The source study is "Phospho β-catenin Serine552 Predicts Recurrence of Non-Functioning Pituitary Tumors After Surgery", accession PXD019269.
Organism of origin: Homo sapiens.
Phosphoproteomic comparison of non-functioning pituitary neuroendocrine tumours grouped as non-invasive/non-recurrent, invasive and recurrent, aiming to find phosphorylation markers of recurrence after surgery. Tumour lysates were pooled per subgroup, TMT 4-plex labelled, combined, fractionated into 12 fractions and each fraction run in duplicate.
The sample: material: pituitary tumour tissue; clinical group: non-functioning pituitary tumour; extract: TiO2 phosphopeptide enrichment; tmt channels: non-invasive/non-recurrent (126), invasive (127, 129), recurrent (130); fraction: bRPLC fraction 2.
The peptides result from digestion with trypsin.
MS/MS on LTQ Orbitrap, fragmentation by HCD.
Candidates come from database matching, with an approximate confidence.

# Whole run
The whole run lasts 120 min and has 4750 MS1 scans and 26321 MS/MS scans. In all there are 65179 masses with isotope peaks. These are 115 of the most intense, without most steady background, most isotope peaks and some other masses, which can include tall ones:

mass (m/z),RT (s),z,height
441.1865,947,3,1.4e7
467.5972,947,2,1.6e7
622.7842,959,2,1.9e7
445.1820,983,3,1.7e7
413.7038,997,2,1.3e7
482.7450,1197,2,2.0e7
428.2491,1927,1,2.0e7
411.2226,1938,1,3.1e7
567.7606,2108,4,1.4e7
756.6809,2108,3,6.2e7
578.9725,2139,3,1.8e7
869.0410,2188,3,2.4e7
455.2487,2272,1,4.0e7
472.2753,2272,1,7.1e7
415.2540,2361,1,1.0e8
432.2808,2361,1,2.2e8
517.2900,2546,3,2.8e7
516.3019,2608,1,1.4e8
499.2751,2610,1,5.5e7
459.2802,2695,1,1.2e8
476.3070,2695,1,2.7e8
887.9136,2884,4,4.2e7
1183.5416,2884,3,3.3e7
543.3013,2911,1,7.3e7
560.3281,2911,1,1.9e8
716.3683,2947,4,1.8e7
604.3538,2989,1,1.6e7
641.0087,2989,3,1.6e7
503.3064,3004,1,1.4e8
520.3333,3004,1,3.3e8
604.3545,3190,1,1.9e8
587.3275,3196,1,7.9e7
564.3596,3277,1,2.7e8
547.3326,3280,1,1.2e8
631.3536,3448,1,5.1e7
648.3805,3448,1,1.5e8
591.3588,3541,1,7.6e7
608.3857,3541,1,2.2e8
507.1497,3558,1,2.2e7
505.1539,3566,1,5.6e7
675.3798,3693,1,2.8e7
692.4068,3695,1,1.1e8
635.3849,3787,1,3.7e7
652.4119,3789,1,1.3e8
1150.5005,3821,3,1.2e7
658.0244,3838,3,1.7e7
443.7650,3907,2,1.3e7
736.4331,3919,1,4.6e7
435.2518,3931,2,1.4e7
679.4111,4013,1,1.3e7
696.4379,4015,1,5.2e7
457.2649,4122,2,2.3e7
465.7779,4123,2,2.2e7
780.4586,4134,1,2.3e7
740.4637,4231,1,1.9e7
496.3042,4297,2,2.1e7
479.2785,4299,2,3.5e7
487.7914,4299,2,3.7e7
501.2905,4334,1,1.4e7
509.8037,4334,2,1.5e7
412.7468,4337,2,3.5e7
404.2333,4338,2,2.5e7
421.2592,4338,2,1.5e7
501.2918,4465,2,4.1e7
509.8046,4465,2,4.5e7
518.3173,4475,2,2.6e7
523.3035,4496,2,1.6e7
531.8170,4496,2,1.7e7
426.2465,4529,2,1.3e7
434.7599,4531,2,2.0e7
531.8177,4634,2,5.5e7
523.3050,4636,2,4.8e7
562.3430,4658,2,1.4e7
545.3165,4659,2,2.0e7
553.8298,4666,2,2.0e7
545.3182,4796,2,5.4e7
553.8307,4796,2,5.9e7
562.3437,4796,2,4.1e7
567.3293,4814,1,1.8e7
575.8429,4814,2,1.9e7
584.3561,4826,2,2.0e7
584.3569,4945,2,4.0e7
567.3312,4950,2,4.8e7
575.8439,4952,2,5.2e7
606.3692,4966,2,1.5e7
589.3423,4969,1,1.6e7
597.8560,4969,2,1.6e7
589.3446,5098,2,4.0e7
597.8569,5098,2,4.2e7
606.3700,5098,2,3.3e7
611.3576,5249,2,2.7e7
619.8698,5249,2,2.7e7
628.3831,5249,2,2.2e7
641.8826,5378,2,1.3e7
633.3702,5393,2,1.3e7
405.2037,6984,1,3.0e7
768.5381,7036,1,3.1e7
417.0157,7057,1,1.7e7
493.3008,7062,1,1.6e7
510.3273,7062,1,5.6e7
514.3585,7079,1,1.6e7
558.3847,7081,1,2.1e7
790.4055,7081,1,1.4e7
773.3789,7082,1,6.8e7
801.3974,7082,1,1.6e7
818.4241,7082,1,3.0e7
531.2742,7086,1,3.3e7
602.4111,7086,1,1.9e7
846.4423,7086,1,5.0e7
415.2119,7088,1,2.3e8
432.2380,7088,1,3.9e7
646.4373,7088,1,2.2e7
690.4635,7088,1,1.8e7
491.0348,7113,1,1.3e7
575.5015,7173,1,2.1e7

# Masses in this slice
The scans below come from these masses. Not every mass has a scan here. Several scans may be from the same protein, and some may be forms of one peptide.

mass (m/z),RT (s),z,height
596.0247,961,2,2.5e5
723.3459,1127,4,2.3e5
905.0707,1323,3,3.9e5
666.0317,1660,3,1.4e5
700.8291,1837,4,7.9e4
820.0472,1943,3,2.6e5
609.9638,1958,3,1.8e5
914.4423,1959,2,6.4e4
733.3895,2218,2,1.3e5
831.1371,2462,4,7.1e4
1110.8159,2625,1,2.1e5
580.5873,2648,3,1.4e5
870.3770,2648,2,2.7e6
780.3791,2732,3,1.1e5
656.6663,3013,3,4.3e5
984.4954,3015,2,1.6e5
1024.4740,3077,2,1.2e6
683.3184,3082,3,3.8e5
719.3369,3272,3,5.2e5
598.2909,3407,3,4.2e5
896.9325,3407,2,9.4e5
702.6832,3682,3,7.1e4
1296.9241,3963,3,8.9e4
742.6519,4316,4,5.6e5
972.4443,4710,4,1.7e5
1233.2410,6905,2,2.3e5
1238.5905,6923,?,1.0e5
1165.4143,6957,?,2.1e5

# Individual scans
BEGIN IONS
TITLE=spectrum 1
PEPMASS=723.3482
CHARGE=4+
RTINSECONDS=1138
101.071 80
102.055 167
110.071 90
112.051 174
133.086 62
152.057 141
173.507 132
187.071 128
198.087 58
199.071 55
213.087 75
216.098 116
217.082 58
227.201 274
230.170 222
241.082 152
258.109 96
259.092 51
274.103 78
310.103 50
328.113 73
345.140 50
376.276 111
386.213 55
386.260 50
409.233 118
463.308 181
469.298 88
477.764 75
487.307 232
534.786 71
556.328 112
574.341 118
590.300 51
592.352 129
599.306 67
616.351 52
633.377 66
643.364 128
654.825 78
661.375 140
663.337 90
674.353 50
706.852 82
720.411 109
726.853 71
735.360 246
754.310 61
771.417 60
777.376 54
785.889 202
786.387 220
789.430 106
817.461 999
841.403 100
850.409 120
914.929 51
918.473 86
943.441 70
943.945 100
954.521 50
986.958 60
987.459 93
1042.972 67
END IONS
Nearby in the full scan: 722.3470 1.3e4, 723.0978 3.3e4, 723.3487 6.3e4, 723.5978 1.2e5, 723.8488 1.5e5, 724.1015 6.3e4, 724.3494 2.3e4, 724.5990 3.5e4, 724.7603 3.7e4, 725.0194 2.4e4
Top hit: EK[TMT6plex]SSQESGEETGSQENHPQESK[TMT6plex] 99%
Peak labels: 101.07 = imm Q, 102.06 = a1, 110.07 = imm H, 187.07 = int(GE), 198.09 = int(SQ-H2O), 199.07 = int(ES-H2O), 216.10 = int(SQ), 217.08 = int(ES), 230.17 = cleaved tag, 241.08 = int(EE-H2O), 258.11 = int(QE), 259.09 = int(EE), 274.10 = int(ESG), 345.14 = int(SQE), 376.28 = y1, 386.21 = b5-H2O²⁺, 409.23 = y5²⁺, 463.31 = y2, 469.30 = b2-H2O, 477.76 = y6²⁺, 487.31 = b2, 534.79 = y7²⁺, 556.33 = b3-H2O, 574.34 = b3, 590.30 = y8-H2O²⁺, 592.35 = y3, 599.31 = y8²⁺, 633.38 = a4, 643.36 = b4-H2O, 654.83 = y9-NH3²⁺, 661.38 = b4, 663.34 = y9²⁺, 706.85 = y10²⁺, 720.41 = y4, 726.85 = y11-NH3²⁺, 735.36 = y11²⁺, 771.42 = b5-H2O, 777.38 = y12-NH3²⁺, 785.89 = y12²⁺, 786.39 = y12²⁺ 13C, 789.43 = b5, 817.46 = y5, 841.40 = y13-H2O²⁺, 850.41 = y13²⁺, 914.93 = y14²⁺, 918.47 = b6, 943.44 = y15²⁺, 943.95 = y15²⁺ 13C, 954.52 = y6, 986.96 = y16²⁺, 987.46 = y16²⁺ 13C, 1042.97 = y17-NH3²⁺

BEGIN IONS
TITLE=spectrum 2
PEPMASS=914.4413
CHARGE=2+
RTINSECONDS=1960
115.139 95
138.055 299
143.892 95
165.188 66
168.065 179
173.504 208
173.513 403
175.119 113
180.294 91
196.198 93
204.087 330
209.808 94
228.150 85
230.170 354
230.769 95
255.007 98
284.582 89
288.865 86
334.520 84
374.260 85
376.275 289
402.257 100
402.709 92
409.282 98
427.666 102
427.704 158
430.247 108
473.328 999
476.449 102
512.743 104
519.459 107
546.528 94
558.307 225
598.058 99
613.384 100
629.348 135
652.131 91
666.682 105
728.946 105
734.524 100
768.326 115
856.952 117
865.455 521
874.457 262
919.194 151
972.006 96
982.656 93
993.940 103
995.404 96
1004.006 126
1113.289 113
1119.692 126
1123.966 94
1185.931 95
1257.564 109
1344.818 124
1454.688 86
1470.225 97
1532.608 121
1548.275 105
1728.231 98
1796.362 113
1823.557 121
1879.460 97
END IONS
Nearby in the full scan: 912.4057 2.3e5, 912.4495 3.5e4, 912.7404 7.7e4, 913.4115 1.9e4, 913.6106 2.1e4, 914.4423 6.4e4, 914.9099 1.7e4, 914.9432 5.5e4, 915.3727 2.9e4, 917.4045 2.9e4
Top hit: [TMT6plex]-AEGAATEEEGT[Phospho]PK[TMT6plex] 90% / [TMT6plex]-AEGAAT[Phospho]EEEGTPK[TMT6plex] 5%
Peak labels, assuming the first: 230.17 = cleaved tag, 376.28 = y1, 402.26 = a2, 430.25 = b2, 473.33 = y2, 558.31 = b4, 613.38 = y4-H3PO4, 629.35 = b5, 865.46 = precursor-H3PO4²⁺

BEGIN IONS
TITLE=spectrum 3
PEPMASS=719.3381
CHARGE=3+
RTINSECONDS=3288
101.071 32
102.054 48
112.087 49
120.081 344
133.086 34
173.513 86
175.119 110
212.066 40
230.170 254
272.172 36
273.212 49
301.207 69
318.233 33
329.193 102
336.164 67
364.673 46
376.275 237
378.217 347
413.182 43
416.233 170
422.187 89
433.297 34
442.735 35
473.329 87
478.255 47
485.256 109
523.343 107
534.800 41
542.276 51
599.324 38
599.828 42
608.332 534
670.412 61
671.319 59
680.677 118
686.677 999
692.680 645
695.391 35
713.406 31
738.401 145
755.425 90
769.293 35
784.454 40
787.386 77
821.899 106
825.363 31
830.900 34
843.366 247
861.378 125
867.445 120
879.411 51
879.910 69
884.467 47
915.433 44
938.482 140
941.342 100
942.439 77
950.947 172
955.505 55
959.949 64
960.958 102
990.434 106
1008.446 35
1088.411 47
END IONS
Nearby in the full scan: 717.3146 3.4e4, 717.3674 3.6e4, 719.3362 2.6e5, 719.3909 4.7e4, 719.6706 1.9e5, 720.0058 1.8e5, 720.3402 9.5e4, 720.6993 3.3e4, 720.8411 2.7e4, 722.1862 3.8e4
Top hit: [TMT6plex]-ADS[Phospho]GEGDFLAEGGGVRGPR 99%
Peak labels: 102.05 = imm E, 112.09 = imm R-NH3, 120.08 = imm F, 175.12 = y1, 230.17 = cleaved tag, 272.17 = y2, 273.21 = a1, 301.21 = b1, 329.19 = y3, 378.22 = y8²⁺, 416.23 = b2, 442.74 = y9²⁺, 478.26 = y10²⁺, 485.26 = b3-H3PO4, 534.80 = y11²⁺, 542.28 = b4-H3PO4, 599.32 = y12-H2O²⁺, 599.83 = y12-H2O²⁺ 13C, 608.33 = y12²⁺, 671.32 = b5-H3PO4, 686.68 = precursor-H3PO4³⁺, 738.40 = y8-NH3, 755.43 = y8, 769.29 = b5, 787.39 = y16²⁺, 821.90 = y17-H3PO4²⁺, 843.37 = b7-H3PO4, 867.45 = y9-NH3, 879.41 = y18-H3PO4²⁺, 879.91 = y18-H3PO4²⁺ 13C, 884.47 = y9, 938.48 = y10-NH3, 941.34 = b7, 955.51 = y10, 990.43 = b8-H3PO4, 1088.41 = b8

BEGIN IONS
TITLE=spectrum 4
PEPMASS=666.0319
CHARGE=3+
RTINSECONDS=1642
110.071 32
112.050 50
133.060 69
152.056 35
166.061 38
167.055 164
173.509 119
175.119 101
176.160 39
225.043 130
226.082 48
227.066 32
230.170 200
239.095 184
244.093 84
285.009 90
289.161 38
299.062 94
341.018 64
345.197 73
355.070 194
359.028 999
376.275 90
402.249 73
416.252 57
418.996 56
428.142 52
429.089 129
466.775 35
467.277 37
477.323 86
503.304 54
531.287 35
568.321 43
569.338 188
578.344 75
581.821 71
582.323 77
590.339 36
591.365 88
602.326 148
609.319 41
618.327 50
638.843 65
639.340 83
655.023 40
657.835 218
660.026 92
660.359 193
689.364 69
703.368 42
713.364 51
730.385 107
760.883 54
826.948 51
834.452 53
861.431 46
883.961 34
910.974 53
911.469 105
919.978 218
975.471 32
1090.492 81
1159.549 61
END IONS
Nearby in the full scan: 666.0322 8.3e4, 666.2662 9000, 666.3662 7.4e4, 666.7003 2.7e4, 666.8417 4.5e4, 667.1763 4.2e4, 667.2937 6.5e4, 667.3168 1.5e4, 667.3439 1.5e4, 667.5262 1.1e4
Top hit: [TMT6plex]-DK[TMT6plex]ETTENENTK[TMT6plex] 99%
Peak labels: 230.17 = cleaved tag, 345.20 = b1, 376.28 = y1, 416.25 = b3²⁺, 466.78 = b4²⁺, 467.28 = b4²⁺ 13C, 477.32 = y2, 581.82 = b6²⁺, 582.32 = b6²⁺ 13C, 591.37 = y3, 638.84 = b7²⁺, 639.34 = b7²⁺ 13C, 660.03 = precursor-H2O³⁺, 660.36 = precursor-NH3³⁺, 703.37 = b8²⁺, 834.45 = y5

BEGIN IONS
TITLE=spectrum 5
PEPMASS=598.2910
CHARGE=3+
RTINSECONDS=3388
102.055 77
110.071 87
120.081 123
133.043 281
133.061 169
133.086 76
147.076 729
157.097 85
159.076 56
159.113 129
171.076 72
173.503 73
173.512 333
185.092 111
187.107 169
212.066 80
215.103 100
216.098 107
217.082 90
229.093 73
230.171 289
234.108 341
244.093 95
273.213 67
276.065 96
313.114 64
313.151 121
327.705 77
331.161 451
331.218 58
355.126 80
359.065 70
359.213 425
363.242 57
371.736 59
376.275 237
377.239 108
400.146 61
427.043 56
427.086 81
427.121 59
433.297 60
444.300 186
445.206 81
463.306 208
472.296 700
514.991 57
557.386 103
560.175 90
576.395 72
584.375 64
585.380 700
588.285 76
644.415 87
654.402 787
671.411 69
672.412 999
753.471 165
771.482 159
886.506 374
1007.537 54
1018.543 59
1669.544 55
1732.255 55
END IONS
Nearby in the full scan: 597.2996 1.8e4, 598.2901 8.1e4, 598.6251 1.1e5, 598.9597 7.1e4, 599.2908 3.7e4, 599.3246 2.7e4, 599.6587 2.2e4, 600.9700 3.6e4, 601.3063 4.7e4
Top hit: [TMT6plex]-EILSVDC[Carbamidomethyl]STNNPSQ 99%
Peak labels: 102.06 = imm E, 133.04 = imm C(cam), 147.08 = y1, 157.10 = int(PS-CO), 159.11 = int(SV-CO), 185.09 = int(PS), 187.11 = int(SV), 215.10 = int(VD), 216.10 = y2-H2O, 217.08 = y2-NH3, 229.09 = int(NN), 230.17 = cleaved tag, 234.11 = y2, 276.07 = int(DC[Carbamidomethyl]), 313.15 = y3-H2O, 331.16 = y3, 331.22 = a1, 359.21 = b1, 444.30 = a2, 445.21 = y4, 472.30 = b2, 557.39 = a3, 585.38 = b3, 644.42 = a4, 654.40 = b4-H2O, 672.41 = b4, 753.47 = b5-H2O, 771.48 = b5, 886.51 = b6

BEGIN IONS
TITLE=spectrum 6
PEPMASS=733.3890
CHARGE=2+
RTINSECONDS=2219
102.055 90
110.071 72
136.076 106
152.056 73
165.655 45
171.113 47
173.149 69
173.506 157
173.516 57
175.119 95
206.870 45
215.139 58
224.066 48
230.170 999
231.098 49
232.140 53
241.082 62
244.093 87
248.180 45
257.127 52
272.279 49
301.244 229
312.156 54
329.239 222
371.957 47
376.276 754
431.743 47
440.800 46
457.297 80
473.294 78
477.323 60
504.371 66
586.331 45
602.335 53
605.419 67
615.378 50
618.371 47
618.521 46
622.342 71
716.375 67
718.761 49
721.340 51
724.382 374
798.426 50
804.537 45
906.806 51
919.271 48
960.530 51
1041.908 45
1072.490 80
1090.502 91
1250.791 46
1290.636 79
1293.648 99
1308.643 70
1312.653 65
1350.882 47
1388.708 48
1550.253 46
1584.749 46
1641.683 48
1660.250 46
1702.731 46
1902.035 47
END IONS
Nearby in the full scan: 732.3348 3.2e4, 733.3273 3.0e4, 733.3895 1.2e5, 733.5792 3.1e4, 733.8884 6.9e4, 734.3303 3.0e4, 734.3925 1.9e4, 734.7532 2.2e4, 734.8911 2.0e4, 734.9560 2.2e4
Top hit: [TMT6plex]-VQENQM[Oxidation]DK[TMT6plex] 95%
Peak labels: 102.06 = imm E, 230.17 = cleaved tag, 301.24 = a1, 329.24 = b1, 376.28 = y1, 457.30 = b2, 473.29 = y2-H2O, 724.38 = precursor-H2O²⁺, 1072.49 = b7-H2O, 1090.50 = b7

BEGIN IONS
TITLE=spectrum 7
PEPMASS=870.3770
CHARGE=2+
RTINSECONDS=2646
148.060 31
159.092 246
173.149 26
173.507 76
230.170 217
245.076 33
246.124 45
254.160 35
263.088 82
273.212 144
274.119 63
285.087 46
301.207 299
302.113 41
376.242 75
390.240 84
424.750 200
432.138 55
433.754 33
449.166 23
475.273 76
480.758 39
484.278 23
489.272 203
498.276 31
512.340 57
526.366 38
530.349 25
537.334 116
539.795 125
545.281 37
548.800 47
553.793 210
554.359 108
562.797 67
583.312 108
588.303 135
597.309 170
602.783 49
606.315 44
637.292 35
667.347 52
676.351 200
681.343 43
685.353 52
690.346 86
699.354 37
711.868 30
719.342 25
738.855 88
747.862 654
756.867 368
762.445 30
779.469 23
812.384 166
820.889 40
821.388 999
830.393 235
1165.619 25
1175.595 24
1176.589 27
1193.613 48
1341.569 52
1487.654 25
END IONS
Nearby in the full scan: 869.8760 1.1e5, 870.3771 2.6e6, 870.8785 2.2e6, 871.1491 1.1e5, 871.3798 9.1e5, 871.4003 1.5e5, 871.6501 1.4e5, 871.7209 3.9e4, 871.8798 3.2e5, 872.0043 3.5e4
Top hit: [TMT6plex]-APRPQS[Phospho]EESWDE 90% / [TMT6plex]-APRPQSEES[Phospho]WDE 10%
Peak labels, assuming the first: 148.06 = y1, 159.09 = imm W, 230.17 = cleaved tag, 245.08 = y2-H2O, 246.12 = int(SW-CO), 254.16 = int(PR), 263.09 = y2, 273.21 = a1, 274.12 = int(SW), 301.21 = b1, 302.11 = int(WD), 424.75 = b6-H3PO4²⁺, 449.17 = y3, 489.27 = b7-H3PO4²⁺, 526.37 = a3, 537.33 = b3-NH3, 553.79 = b8-H3PO4²⁺, 554.36 = b3, 597.31 = b9-H3PO4²⁺, 602.78 = b8²⁺, 637.29 = b9-H2O²⁺, 690.35 = b10-H3PO4²⁺, 747.86 = b11-H3PO4²⁺, 762.45 = b5-NH3, 779.47 = b5, 821.39 = precursor-H3PO4²⁺, 1193.61 = b9-H3PO4, 1341.57 = y11-H3PO4

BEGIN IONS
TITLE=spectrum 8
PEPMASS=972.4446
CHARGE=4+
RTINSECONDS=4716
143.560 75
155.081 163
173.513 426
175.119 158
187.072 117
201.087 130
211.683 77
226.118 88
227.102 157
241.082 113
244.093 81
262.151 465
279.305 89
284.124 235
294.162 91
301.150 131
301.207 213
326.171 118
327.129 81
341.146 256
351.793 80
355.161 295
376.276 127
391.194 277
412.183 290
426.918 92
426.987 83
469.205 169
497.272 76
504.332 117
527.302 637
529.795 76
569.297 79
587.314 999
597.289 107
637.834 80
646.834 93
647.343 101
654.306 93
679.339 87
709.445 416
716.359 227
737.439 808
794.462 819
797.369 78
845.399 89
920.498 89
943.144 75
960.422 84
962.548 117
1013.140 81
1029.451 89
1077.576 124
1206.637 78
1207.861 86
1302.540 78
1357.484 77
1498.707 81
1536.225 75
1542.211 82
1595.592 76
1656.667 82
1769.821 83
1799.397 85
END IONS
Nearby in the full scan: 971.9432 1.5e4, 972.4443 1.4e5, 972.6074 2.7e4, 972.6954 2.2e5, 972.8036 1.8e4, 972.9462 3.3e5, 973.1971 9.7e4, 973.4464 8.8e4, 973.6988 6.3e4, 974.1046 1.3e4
Top hit: [TMT6plex]-APEPLGPADQSELGPEQLEAEVGESS[Phospho]DEEPVESR 75% / [TMT6plex]-APEPLGPADQSELGPEQLEAEVGES[Phospho]SDEEPVESR 10%
Peak labels, assuming the first: 155.08 = int(GP), 175.12 = y1, 187.07 = int(AD), 201.09 = int(EA), 226.12 = int(GPA), 227.10 = int(PE), 244.09 = int(DQ), 262.15 = y2, 284.12 = int(PAD), 294.16 = y5²⁺, 301.21 = b1, 326.17 = int(EPV), 341.15 = int(GPAD), 355.16 = int(PEQ), 391.19 = y3, 412.18 = int(PADQ), 527.30 = b3, 587.31 = y5, 597.29 = int(PEQLE), 709.45 = a5, 716.36 = y6, 737.44 = b5, 794.46 = b6, 845.40 = y7, 960.42 = y8, 962.55 = b8, 1029.45 = y9-H3PO4, 1077.58 = b9, 1302.54 = y12-H3PO4

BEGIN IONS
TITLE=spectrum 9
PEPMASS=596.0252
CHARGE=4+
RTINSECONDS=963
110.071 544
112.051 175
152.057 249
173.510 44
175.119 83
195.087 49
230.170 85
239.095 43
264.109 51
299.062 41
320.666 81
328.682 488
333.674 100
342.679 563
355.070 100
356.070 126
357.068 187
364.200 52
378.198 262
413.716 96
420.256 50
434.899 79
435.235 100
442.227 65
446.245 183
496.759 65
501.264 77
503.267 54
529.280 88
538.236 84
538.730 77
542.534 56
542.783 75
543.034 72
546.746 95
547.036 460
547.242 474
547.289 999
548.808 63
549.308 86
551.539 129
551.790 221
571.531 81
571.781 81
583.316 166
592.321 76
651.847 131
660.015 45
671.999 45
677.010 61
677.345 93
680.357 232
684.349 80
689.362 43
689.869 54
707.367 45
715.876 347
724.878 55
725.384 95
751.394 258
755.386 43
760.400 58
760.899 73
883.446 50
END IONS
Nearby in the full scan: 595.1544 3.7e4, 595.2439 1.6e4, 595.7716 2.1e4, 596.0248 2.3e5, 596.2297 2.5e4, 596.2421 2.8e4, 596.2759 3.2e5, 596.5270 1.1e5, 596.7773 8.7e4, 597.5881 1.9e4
Top hit: [TMT6plex]-SETHAAGHS[Phospho]QEK[TMT6plex]THS[Phospho]R 65% / [TMT6plex]-SETHAAGHS[Phospho]QEK[TMT6plex]T[Phospho]HSR 30%
Peak labels, assuming the first: 110.07 = imm H, 175.12 = y1, 230.17 = cleaved tag, 333.67 = b4-H2O²⁺, 342.68 = b4²⁺, 378.20 = b5²⁺, 413.72 = b6²⁺, 420.26 = y5-H3PO4²⁺, 442.23 = b7²⁺, 446.25 = b2, 529.28 = b3-H2O, 547.29 = b3, 548.81 = y7-H3PO4²⁺, 549.31 = y7-H3PO4²⁺ 13C, 571.53 = precursor-H3PO4⁴⁺, 571.78 = precursor-H3PO4⁴⁺ 13C, 684.35 = b4, 755.39 = b5, 883.45 = b7

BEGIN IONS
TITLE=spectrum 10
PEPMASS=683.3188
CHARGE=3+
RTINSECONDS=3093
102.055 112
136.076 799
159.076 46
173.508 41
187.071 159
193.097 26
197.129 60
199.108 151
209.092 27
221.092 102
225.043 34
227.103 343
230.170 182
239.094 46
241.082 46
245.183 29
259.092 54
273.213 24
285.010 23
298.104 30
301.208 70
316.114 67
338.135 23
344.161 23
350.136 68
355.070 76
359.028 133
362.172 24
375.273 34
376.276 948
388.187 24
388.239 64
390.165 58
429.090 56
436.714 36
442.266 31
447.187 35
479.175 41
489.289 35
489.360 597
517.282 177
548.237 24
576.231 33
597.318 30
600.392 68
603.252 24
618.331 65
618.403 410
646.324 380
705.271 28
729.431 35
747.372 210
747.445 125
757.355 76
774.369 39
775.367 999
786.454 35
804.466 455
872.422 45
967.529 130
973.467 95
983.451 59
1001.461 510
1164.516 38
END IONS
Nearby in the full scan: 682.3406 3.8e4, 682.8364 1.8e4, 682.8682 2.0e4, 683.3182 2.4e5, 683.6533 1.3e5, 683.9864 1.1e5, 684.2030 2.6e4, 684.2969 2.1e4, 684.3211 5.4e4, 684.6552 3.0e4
Top hit: [TMT6plex]-ASEEEPEY[Phospho]GEEIK[TMT6plex] 99%
Peak labels: 102.06 = imm E, 136.08 = imm Y, 159.08 = int(GE-CO), 187.07 = int(GE), 199.11 = int(EP-CO), 209.09 = int(EP-H2O), 227.10 = int(EP), 230.17 = cleaved tag, 241.08 = int(EE-H2O), 245.18 = y2²⁺, 259.09 = int(EE), 273.21 = a1, 298.10 = int(GEE-H2O), 301.21 = b1, 316.11 = int(GEE), 376.28 = y1, 388.24 = b2, 489.29 = a3, 489.36 = y2, 517.28 = b3, 600.39 = y3-H2O, 618.33 = a4, 618.40 = y3, 646.32 = b4, 729.43 = y4-H2O, 747.37 = a5, 747.45 = y4, 757.36 = b5-H2O, 775.37 = b5, 786.45 = y5-H2O, 804.47 = y5, 872.42 = b6, 973.47 = a7, 983.45 = b7-H2O, 1001.46 = b7

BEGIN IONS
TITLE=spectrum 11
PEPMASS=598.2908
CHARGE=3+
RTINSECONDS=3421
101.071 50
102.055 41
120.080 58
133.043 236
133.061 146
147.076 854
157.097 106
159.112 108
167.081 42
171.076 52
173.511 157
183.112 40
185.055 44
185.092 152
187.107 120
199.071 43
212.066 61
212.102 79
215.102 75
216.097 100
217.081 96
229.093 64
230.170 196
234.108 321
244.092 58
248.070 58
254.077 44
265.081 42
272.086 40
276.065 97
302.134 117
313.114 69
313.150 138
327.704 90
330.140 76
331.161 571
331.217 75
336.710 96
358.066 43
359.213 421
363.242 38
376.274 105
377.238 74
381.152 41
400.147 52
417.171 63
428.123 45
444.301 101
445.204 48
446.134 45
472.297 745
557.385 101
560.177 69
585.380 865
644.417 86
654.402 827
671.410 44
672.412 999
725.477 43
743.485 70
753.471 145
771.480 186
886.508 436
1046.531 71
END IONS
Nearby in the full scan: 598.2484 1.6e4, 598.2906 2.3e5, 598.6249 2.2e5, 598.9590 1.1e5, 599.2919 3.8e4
The same precursor as scan 5. The peaks in common include scan 5's b3, b4, b5, b6, y1, y2, y3 and y4.
Top hit: [TMT6plex]-EILSVDC[Carbamidomethyl]STNNPSQ 99%
Peak labels: 101.07 = imm Q, 102.06 = imm E, 133.04 = imm C(cam), 147.08 = y1, 157.10 = int(PS-CO), 159.11 = int(SV-CO), 167.08 = int(PS-H2O), 185.09 = int(PS), 187.11 = int(SV), 212.10 = int(NP), 215.10 = int(VD), 216.10 = y2-H2O, 217.08 = y2-NH3, 229.09 = int(NN), 230.17 = cleaved tag, 234.11 = y2, 248.07 = int(C[Carbamidomethyl]S), 276.07 = int(DC[Carbamidomethyl]), 302.13 = int(SVD), 313.15 = y3-H2O, 330.14 = int(TNN), 331.16 = y3, 331.22 = a1, 359.21 = b1, 417.17 = int(STNN), 444.30 = a2, 445.20 = y4, 472.30 = b2, 557.39 = a3, 585.38 = b3, 644.42 = a4, 654.40 = b4-H2O, 672.41 = b4, 743.49 = a5, 753.47 = b5-H2O, 771.48 = b5, 886.51 = b6, 1046.53 = b7

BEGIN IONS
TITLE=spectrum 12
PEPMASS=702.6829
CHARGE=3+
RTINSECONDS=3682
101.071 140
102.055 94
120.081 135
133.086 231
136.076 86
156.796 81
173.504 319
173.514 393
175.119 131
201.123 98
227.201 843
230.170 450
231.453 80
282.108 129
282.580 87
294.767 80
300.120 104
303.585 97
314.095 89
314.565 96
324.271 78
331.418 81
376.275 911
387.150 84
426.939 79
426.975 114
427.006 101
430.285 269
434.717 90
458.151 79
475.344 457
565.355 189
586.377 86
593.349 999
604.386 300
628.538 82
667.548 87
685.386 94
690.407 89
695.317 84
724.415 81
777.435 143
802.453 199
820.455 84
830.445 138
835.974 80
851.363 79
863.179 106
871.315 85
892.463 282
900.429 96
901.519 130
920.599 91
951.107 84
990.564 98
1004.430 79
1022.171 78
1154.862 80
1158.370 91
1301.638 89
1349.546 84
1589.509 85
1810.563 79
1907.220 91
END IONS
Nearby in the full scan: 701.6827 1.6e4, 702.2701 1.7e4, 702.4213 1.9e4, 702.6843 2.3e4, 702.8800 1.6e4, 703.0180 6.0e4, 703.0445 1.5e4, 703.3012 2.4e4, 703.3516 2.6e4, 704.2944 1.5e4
Top hit: [TMT6plex]-SLYPSDSQVS[Phospho]EEVK[TMT6plex] 98%
Peak labels: 101.07 = imm Q, 102.06 = imm E, 136.08 = imm Y, 230.17 = cleaved tag, 282.11 = int(PSD-H2O), 300.12 = int(PSD), 376.28 = y1, 387.15 = int(PSDS), 430.29 = b2, 475.34 = y2, 565.36 = a3, 586.38 = y3-H2O, 593.35 = b3, 604.39 = y3, 690.41 = b4, 777.44 = b5, 802.45 = y5-H3PO4, 892.46 = b6, 900.43 = y5, 901.52 = y6-H3PO4

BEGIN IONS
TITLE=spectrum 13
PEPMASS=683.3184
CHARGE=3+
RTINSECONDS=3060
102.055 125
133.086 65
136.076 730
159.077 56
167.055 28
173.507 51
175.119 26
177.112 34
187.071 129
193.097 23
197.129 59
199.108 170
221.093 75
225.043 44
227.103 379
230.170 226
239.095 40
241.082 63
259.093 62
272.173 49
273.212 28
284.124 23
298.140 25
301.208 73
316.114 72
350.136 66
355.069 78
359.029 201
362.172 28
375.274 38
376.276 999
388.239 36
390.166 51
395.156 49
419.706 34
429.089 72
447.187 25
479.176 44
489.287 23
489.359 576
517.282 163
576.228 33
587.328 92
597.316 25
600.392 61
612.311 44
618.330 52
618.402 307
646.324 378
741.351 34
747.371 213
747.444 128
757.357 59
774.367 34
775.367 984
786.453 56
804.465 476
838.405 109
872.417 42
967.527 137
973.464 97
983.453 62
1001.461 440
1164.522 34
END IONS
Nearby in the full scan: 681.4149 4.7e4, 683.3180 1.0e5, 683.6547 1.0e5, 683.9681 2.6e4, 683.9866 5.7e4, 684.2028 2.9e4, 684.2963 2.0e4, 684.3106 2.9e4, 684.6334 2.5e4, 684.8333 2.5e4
Same precursor as scan 10. Recurring here: that scan's b5, b6, b7, y1, y2, y3, y4 and y5.
Top hit: [TMT6plex]-ASEEEPEY[Phospho]GEEIK[TMT6plex] 99%
Peak labels: 102.06 = imm E, 136.08 = imm Y, 159.08 = int(GE-CO), 187.07 = int(GE), 199.11 = int(EP-CO), 227.10 = int(EP), 230.17 = cleaved tag, 241.08 = int(EE-H2O), 259.09 = int(EE), 273.21 = a1, 301.21 = b1, 316.11 = int(GEE), 376.28 = y1, 388.24 = b2, 489.29 = a3, 489.36 = y2, 517.28 = b3, 600.39 = y3-H2O, 618.33 = a4, 618.40 = y3, 646.32 = b4, 747.37 = a5, 747.44 = y4, 757.36 = b5-H2O, 775.37 = b5, 786.45 = y5-H2O, 804.47 = y5, 872.42 = b6, 973.46 = a7, 983.45 = b7-H2O, 1001.46 = b7

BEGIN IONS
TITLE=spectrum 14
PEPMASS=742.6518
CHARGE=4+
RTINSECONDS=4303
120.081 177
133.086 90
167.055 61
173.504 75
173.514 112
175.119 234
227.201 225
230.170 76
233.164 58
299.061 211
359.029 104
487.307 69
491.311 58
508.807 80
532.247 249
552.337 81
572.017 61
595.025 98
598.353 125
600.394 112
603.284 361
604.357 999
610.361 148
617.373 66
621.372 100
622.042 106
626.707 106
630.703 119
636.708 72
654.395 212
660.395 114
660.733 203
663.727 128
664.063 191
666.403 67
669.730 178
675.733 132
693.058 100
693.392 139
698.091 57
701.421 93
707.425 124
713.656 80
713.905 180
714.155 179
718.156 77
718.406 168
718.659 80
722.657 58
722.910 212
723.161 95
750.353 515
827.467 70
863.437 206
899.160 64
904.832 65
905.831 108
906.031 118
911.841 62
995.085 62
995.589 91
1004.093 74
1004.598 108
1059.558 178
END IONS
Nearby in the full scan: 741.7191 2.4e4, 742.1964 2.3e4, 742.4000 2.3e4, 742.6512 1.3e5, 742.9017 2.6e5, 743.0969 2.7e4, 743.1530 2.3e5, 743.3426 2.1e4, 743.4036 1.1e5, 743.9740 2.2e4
Top hit: [TMT6plex]-GVTIPYRPK[TMT6plex]PSSS[Phospho]PVIFAGGQDR 60% / [TMT6plex]-GVTIPYRPK[TMT6plex]PS[Phospho]SSPVIFAGGQDR 15% / [TMT6plex]-GVTIPYRPK[TMT6plex]PSS[Phospho]SPVIFAGGQDR 15%
Peak labels, assuming the first: 120.08 = imm F, 175.12 = y1, 230.17 = cleaved tag, 487.31 = b3, 508.81 = b7²⁺, 532.25 = y5, 552.34 = b11³⁺, 600.39 = b4, 603.28 = y6, 718.16 = precursor-H3PO4⁴⁺, 718.41 = precursor-H3PO4⁴⁺ 13C, 718.66 = precursor-H3PO4⁴⁺ 13C2, 750.35 = y7, 863.44 = y8, 906.03 = b13-H3PO4²⁺, 1004.09 = b15-H3PO4²⁺, 1004.60 = b15-H3PO4²⁺ 13C, 1059.56 = y10

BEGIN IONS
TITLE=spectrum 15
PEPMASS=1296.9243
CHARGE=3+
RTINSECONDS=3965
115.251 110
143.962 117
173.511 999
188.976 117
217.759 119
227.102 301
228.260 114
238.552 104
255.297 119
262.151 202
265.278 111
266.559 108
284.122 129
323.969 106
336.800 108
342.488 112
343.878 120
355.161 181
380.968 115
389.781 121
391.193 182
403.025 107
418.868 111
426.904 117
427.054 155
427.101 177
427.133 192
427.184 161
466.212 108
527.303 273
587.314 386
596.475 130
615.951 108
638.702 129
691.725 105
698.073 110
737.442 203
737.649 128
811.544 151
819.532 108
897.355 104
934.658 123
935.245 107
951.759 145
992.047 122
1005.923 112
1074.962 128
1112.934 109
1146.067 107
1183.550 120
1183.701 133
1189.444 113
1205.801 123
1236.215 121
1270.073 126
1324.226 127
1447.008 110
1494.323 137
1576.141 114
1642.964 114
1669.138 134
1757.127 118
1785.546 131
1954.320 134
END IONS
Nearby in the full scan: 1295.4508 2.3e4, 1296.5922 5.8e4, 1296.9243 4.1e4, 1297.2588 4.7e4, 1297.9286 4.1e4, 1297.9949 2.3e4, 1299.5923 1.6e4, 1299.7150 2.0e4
Top hit: [TMT6plex]-APEPLGPADQS[Phospho]ELGPEQLEAEVGESSDEEPVESR via the M+2 peak 25% / [TMT6plex]-APEPLGPADQSELGPEQLEAEVGESS[Phospho]DEEPVESR via the M+2 peak 20% / [TMT6plex]-APEPLGPADQSELGPEQLEAEVGES[Phospho]SDEEPVESR via the M+2 peak 15%
Peak labels, assuming the first: 262.15 = y2, 391.19 = y3, 527.30 = b3, 587.31 = y5, 737.44 = b5

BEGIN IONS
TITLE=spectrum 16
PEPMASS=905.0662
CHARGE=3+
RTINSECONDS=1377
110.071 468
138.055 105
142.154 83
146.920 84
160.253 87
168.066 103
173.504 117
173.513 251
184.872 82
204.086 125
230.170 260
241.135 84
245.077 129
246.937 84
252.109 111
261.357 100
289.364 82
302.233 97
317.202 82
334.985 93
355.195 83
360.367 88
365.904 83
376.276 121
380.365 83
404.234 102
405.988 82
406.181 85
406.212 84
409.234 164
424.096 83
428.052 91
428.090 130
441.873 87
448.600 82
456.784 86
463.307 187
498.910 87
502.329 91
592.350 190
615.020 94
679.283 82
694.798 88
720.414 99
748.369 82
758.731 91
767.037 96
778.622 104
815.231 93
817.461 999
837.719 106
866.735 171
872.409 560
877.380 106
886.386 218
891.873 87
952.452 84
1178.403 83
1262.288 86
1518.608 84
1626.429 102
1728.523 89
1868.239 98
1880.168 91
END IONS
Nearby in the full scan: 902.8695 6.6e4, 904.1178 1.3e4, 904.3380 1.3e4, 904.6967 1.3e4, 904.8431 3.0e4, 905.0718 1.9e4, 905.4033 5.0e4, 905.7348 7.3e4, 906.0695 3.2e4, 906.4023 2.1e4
Top hit: [TMT6plex]-SSQESGEETGS[Phospho]QENHPQESK[TMT6plex] 45% / [TMT6plex]-SSQESGEET[Phospho]GSQENHPQESK[TMT6plex] 30% / [TMT6plex]-SSQES[Phospho]GEETGSQENHPQESK[TMT6plex] 10%
Peak labels, assuming the first: 110.07 = imm H, 230.17 = cleaved tag, 317.20 = b1, 376.28 = y1, 404.23 = b2, 409.23 = y5²⁺, 463.31 = y2, 592.35 = y3, 720.41 = y4, 748.37 = b5, 817.46 = y5, 872.41 = precursor-H3PO4³⁺

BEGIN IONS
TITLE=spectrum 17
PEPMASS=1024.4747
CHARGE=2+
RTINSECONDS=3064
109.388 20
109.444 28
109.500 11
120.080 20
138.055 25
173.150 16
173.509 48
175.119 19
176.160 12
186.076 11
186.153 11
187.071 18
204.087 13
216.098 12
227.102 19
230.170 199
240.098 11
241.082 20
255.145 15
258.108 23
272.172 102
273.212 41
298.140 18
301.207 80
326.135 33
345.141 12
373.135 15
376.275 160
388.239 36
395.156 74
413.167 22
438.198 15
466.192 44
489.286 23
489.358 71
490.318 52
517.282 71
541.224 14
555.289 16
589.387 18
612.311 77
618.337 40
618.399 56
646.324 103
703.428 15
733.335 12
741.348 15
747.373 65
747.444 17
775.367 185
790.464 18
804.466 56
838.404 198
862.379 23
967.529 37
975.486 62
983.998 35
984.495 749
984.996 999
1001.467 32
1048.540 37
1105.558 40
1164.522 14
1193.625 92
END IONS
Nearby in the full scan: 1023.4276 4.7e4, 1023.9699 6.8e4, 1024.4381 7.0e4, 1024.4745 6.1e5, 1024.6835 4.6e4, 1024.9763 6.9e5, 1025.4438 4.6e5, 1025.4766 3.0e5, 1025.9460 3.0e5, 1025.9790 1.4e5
Same neutral mass as scan 10, in a different charge state and at about the same time. Recurring here: scan 10's b4, b5, b7, y1, y2, y3, y4 and y5.
Top hit: [TMT6plex]-ASEEEPEY[Phospho]GEEIK[TMT6plex] 99%
Peak labels: 230.17 = cleaved tag, 273.21 = a1, 301.21 = b1, 376.28 = y1, 388.24 = b2, 489.29 = a3, 489.36 = y2, 517.28 = b3, 618.40 = y3, 646.32 = b4, 747.37 = a5, 747.44 = y4, 775.37 = b5, 804.47 = y5, 975.49 = precursor-H3PO4²⁺, 1001.47 = b7

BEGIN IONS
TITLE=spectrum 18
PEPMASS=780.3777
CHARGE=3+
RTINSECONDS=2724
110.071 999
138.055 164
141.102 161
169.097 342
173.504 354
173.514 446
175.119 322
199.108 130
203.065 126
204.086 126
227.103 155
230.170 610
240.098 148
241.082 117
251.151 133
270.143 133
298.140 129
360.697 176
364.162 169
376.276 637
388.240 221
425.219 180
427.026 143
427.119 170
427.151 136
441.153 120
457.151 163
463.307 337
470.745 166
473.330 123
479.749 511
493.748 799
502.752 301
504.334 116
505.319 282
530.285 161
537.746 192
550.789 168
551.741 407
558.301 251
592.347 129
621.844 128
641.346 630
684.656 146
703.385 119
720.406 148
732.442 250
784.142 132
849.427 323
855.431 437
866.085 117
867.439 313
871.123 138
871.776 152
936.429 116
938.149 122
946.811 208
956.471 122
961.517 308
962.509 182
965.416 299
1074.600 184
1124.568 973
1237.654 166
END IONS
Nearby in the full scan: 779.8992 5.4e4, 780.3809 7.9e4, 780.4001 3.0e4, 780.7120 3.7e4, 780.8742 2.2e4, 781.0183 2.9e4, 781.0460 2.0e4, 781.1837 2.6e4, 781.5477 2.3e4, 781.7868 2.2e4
Top hit: [TMT6plex]-ASPSS[Phospho]PEHLPATPAESPAQR 65% / [TMT6plex]-ASPS[Phospho]SPEHLPATPAESPAQR 25%
Peak labels, assuming the first: 110.07 = imm H, 175.12 = y1, 230.17 = cleaved tag, 270.14 = int(PAT), 298.14 = int(PAE), 364.16 = int(PEH), 388.24 = b2, 502.75 = b8-H3PO4²⁺, 551.74 = b8²⁺, 558.30 = y5, 641.35 = b5-H3PO4, 855.43 = y8, 867.44 = b7-H3PO4, 956.47 = y9, 965.42 = b7, 1124.57 = y11, 1237.65 = y12

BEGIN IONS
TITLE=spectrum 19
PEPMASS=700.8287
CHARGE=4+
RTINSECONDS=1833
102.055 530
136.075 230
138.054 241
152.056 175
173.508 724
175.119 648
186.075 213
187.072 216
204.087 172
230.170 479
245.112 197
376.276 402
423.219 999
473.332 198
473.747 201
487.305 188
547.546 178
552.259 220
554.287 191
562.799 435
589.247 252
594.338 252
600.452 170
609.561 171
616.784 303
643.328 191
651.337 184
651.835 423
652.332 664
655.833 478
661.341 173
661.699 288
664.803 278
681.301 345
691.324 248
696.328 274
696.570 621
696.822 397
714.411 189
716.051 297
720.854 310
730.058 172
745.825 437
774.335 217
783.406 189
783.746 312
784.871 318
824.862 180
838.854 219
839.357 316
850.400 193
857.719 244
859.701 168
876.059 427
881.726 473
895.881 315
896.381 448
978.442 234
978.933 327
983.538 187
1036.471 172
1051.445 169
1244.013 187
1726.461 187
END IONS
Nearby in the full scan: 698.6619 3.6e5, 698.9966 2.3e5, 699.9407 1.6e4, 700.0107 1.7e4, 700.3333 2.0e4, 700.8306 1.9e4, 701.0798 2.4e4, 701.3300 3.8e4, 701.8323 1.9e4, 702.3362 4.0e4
Top hit: [TMT6plex]-SQREDEEEEEGEN[Deamidated]YQK[TMT6plex]GER 45% / [TMT6plex]-SQREDEEEEEGENYQ[Deamidated]K[TMT6plex]GER 40%
Peak labels, assuming the first: 102.06 = imm E, 136.08 = imm Y, 175.12 = y1, 230.17 = cleaved tag, 423.22 = b5²⁺, 552.26 = b7²⁺, 554.29 = y7-NH3²⁺, 562.80 = y7²⁺, 616.78 = b8²⁺, 655.83 = y9²⁺, 681.30 = b9²⁺, 696.33 = precursor-H2O⁴⁺, 696.57 = precursor-NH3⁴⁺, 696.82 = precursor-NH3⁴⁺ 13C, 745.83 = b10²⁺, 774.34 = b11²⁺, 784.87 = y11²⁺, 838.85 = b12²⁺, 839.36 = b12²⁺ 13C, 876.06 = b18³⁺, 896.38 = b13²⁺, 978.44 = y14²⁺

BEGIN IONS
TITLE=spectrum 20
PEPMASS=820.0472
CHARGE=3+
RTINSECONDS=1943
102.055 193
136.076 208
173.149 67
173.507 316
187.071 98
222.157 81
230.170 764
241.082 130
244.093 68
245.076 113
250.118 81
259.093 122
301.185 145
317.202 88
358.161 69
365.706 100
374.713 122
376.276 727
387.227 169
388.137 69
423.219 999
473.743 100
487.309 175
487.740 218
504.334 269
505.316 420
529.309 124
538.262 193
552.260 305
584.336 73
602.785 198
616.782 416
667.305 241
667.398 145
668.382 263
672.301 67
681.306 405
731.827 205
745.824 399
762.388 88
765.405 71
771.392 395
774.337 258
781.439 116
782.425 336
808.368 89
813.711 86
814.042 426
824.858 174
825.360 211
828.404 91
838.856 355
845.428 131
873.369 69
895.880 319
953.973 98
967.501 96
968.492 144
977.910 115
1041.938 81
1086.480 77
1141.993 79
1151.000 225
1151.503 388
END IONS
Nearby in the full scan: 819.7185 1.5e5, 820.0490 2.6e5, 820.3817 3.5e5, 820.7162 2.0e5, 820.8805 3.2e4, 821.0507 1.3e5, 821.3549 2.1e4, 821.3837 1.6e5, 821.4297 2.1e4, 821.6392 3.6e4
Top hit: [TMT6plex]-SQREDEEEEEGENYQ[Deamidated]K[TMT6plex] 90%
Peak labels: 102.06 = imm E, 136.08 = imm Y, 187.07 = int(EG), 230.17 = cleaved tag, 241.08 = int(EE-H2O), 244.09 = int(EN), 245.08 = int(ED), 259.09 = int(EE), 301.19 = b3²⁺, 317.20 = b1, 365.71 = b4²⁺, 376.28 = y1, 388.14 = int(EEE), 423.22 = b5²⁺, 487.31 = y2-H2O, 487.74 = b6²⁺, 505.32 = y2, 552.26 = b7²⁺, 584.34 = b3-NH3, 616.78 = b8²⁺, 668.38 = y3, 672.30 = b9-H2O²⁺, 681.31 = b9²⁺, 745.82 = b10²⁺, 765.41 = y4-NH3, 774.34 = b11²⁺, 782.43 = y4, 814.04 = precursor-H2O³⁺, 828.40 = b5-NH3, 838.86 = b12²⁺, 845.43 = b5, 895.88 = b13²⁺, 968.49 = y6, 1041.94 = b15²⁺, 1086.48 = b7-NH3

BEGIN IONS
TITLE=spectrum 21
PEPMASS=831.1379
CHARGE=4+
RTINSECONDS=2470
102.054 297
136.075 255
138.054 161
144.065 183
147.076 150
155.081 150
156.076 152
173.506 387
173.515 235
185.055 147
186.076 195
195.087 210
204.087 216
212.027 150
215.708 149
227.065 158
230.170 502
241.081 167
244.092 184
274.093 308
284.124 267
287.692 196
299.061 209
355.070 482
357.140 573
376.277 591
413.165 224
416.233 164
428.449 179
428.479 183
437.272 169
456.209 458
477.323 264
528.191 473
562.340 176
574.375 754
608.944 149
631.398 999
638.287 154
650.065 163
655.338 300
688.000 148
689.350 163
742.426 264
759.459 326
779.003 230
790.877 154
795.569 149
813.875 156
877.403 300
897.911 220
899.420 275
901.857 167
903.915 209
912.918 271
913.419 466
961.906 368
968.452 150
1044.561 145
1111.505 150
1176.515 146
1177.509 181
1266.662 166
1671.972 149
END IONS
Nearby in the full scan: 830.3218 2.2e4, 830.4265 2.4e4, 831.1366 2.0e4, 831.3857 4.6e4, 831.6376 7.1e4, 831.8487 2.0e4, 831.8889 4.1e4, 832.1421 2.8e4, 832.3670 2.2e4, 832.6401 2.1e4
Top hit: [TMT6plex]-ADAS[Phospho]EAHESSSRGEAGAPGEEDIQGPTK[TMT6plex] 85%
Peak labels: 102.05 = imm E, 230.17 = cleaved tag, 284.12 = int(PGE), 287.69 = y3²⁺, 376.28 = y1, 413.17 = int(PGEE), 416.23 = b2, 477.32 = y2, 528.19 = int(PGEED), 574.38 = y3, 631.40 = y4, 742.43 = y5-NH3, 759.46 = y5, 779.00 = b21³⁺, 877.40 = b16-H3PO4²⁺, 912.92 = b17-H3PO4²⁺, 913.42 = b17-H3PO4²⁺ 13C, 961.91 = b17²⁺, 1176.52 = b22-H3PO4²⁺

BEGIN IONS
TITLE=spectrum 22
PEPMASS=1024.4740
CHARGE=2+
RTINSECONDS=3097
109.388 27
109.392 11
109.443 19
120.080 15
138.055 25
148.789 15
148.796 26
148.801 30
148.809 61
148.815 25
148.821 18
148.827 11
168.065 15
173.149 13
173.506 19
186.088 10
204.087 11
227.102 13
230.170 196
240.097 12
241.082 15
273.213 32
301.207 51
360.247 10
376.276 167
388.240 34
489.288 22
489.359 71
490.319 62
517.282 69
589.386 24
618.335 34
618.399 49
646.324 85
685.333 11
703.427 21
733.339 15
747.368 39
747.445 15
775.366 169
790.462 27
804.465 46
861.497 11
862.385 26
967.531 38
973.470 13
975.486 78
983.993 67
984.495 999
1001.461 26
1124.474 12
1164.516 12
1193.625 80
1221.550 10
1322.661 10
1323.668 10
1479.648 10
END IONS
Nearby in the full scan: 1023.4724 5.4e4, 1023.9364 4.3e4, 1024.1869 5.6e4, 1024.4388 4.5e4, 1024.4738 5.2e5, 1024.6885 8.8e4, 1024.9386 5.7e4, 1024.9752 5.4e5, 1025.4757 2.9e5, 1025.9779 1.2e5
Same neutral mass as scan 13, at another charge. Shared peaks include scan 13's b4, b5, b7, y1, y2, y3, y4 and y5.
Top hit: [TMT6plex]-ASEEEPEY[Phospho]GEEIK[TMT6plex] 99%
Peak labels: 230.17 = cleaved tag, 273.21 = a1, 301.21 = b1, 360.25 = a2, 376.28 = y1, 388.24 = b2, 489.29 = a3, 489.36 = y2, 517.28 = b3, 618.40 = y3, 646.32 = b4, 747.37 = a5, 747.45 = y4, 775.37 = b5, 804.47 = y5, 973.47 = a7, 975.49 = precursor-H3PO4²⁺, 1001.46 = b7

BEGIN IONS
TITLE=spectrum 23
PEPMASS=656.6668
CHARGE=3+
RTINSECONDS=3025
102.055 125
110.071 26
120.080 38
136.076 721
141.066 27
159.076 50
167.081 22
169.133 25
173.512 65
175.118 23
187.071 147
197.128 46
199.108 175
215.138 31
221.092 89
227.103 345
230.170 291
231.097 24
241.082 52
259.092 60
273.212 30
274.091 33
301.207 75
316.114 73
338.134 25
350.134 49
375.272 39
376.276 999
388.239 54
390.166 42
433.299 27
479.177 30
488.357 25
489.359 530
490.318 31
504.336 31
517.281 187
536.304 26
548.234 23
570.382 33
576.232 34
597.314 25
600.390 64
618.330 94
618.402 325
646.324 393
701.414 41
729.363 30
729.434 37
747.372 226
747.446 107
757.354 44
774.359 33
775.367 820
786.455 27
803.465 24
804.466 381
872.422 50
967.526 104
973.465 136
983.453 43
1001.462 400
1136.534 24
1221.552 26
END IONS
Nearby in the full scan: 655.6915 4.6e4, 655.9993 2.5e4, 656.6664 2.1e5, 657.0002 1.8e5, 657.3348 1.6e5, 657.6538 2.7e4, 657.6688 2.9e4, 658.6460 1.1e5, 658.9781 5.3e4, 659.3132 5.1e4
Against scan 13, this peptide measures about 79.95 Da lighter. The peaks in common include that scan's b5, b6, b7, y1, y2, y3, y4 and y5.
Top hit: [TMT6plex]-ASEEEPEYGEEIK[TMT6plex] 99%
Peak labels: 102.06 = imm E, 136.08 = imm Y, 159.08 = int(GE-CO), 187.07 = int(GE), 199.11 = int(EP-CO), 221.09 = int(YG), 227.10 = int(EP), 230.17 = cleaved tag, 231.10 = int(EE-CO), 241.08 = int(EE-H2O), 259.09 = int(EE), 273.21 = a1, 301.21 = b1, 316.11 = int(GEE), 350.13 = int(EYG), 376.28 = y1, 388.24 = b2, 390.17 = int(PEY), 479.18 = int(EYGE), 489.36 = y2, 517.28 = b3, 576.23 = int(PEYGE), 597.31 = y8²⁺, 600.39 = y3-H2O, 618.33 = a4, 618.40 = y3, 646.32 = b4, 729.43 = y4-H2O, 747.37 = a5, 747.45 = y4, 757.35 = b5-H2O, 775.37 = b5, 786.46 = y5-H2O, 804.47 = y5, 872.42 = b6, 967.53 = y6, 973.47 = a7, 983.45 = b7-H2O, 1001.46 = b7, 1221.55 = b9

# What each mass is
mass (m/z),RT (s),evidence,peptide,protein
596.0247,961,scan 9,[TMT6plex]-SETHAAGHS[Phospho]QEK[TMT6plex]THS[Phospho]R (site uncertain),CHGB
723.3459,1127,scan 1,EK[TMT6plex]SSQESGEETGSQENHPQESK[TMT6plex],CHGB
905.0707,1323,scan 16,[TMT6plex]-SSQESGEETGS[Phospho]QENHPQESK[TMT6plex] (site uncertain),CHGB
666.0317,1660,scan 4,[TMT6plex]-DK[TMT6plex]ETTENENTK[TMT6plex],CHGB
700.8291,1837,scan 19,[TMT6plex]-SQREDEEEEEGEN[Deamidated]YQK[TMT6plex]GER (site uncertain),CHGB
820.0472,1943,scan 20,[TMT6plex]-SQREDEEEEEGENYQ[Deamidated]K[TMT6plex],CHGB
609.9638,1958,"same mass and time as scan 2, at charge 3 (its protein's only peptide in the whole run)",[TMT6plex]-AEGAATEEEGT[Phospho]PK[TMT6plex] (site uncertain),BASP1 (rests on one peptide)
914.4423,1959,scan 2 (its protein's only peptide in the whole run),[TMT6plex]-AEGAATEEEGT[Phospho]PK[TMT6plex] (site uncertain),BASP1 (rests on one peptide)
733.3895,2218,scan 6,[TMT6plex]-VQENQM[Oxidation]DK[TMT6plex],CHGB
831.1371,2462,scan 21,[TMT6plex]-ADAS[Phospho]EAHESSSRGEAGAPGEEDIQGPTK[TMT6plex],CHGB
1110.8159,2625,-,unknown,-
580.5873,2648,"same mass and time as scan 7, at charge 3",[TMT6plex]-APRPQS[Phospho]EESWDE (site uncertain),CHGB
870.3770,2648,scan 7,[TMT6plex]-APRPQS[Phospho]EESWDE (site uncertain),CHGB
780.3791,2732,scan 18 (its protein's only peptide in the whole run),[TMT6plex]-ASPSS[Phospho]PEHLPATPAESPAQR (site uncertain),SUDS3 (rests on one peptide)
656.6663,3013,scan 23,[TMT6plex]-ASEEEPEYGEEIK[TMT6plex],CHGB
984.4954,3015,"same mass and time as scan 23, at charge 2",[TMT6plex]-ASEEEPEYGEEIK[TMT6plex],CHGB
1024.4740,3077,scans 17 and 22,[TMT6plex]-ASEEEPEY[Phospho]GEEIK[TMT6plex],CHGB
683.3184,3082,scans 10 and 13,[TMT6plex]-ASEEEPEY[Phospho]GEEIK[TMT6plex],CHGB
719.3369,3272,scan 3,[TMT6plex]-ADS[Phospho]GEGDFLAEGGGVRGPR,FGA
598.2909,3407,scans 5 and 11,[TMT6plex]-EILSVDC[Carbamidomethyl]STNNPSQ,CLU
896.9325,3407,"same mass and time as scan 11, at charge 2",[TMT6plex]-EILSVDC[Carbamidomethyl]STNNPSQ,CLU
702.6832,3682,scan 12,[TMT6plex]-SLYPSDSQVS[Phospho]EEVK[TMT6plex],CHGB
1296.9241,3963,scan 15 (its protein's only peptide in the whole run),[TMT6plex]-APEPLGPADQS[Phospho]ELGPEQLEAEVGESSDEEPVESR via the M+2 peak (only a guess),"CAVIN3, if the peptide is right (rests on one peptide)"
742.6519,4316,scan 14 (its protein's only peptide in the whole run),[TMT6plex]-GVTIPYRPK[TMT6plex]PSSS[Phospho]PVIFAGGQDR (site uncertain),PCBP2 (rests on one peptide)
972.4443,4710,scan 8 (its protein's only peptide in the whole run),[TMT6plex]-APEPLGPADQSELGPEQLEAEVGESS[Phospho]DEEPVESR (site uncertain),CAVIN3 (rests on one peptide)
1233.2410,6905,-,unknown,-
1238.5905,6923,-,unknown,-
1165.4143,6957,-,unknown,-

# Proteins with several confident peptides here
- Scans 1, 4, 6, 7, 9, 10, 12, 13, 16, 17, 19, 20, 21, 22 and 23: 11 peptides of Secretogranin-1 (CHGB, P05060). These scans cover residues 70-80, 90-117, 140-153, 160-178, 217-254, 334-346, 372-383 and 448-455 of its 677 residues.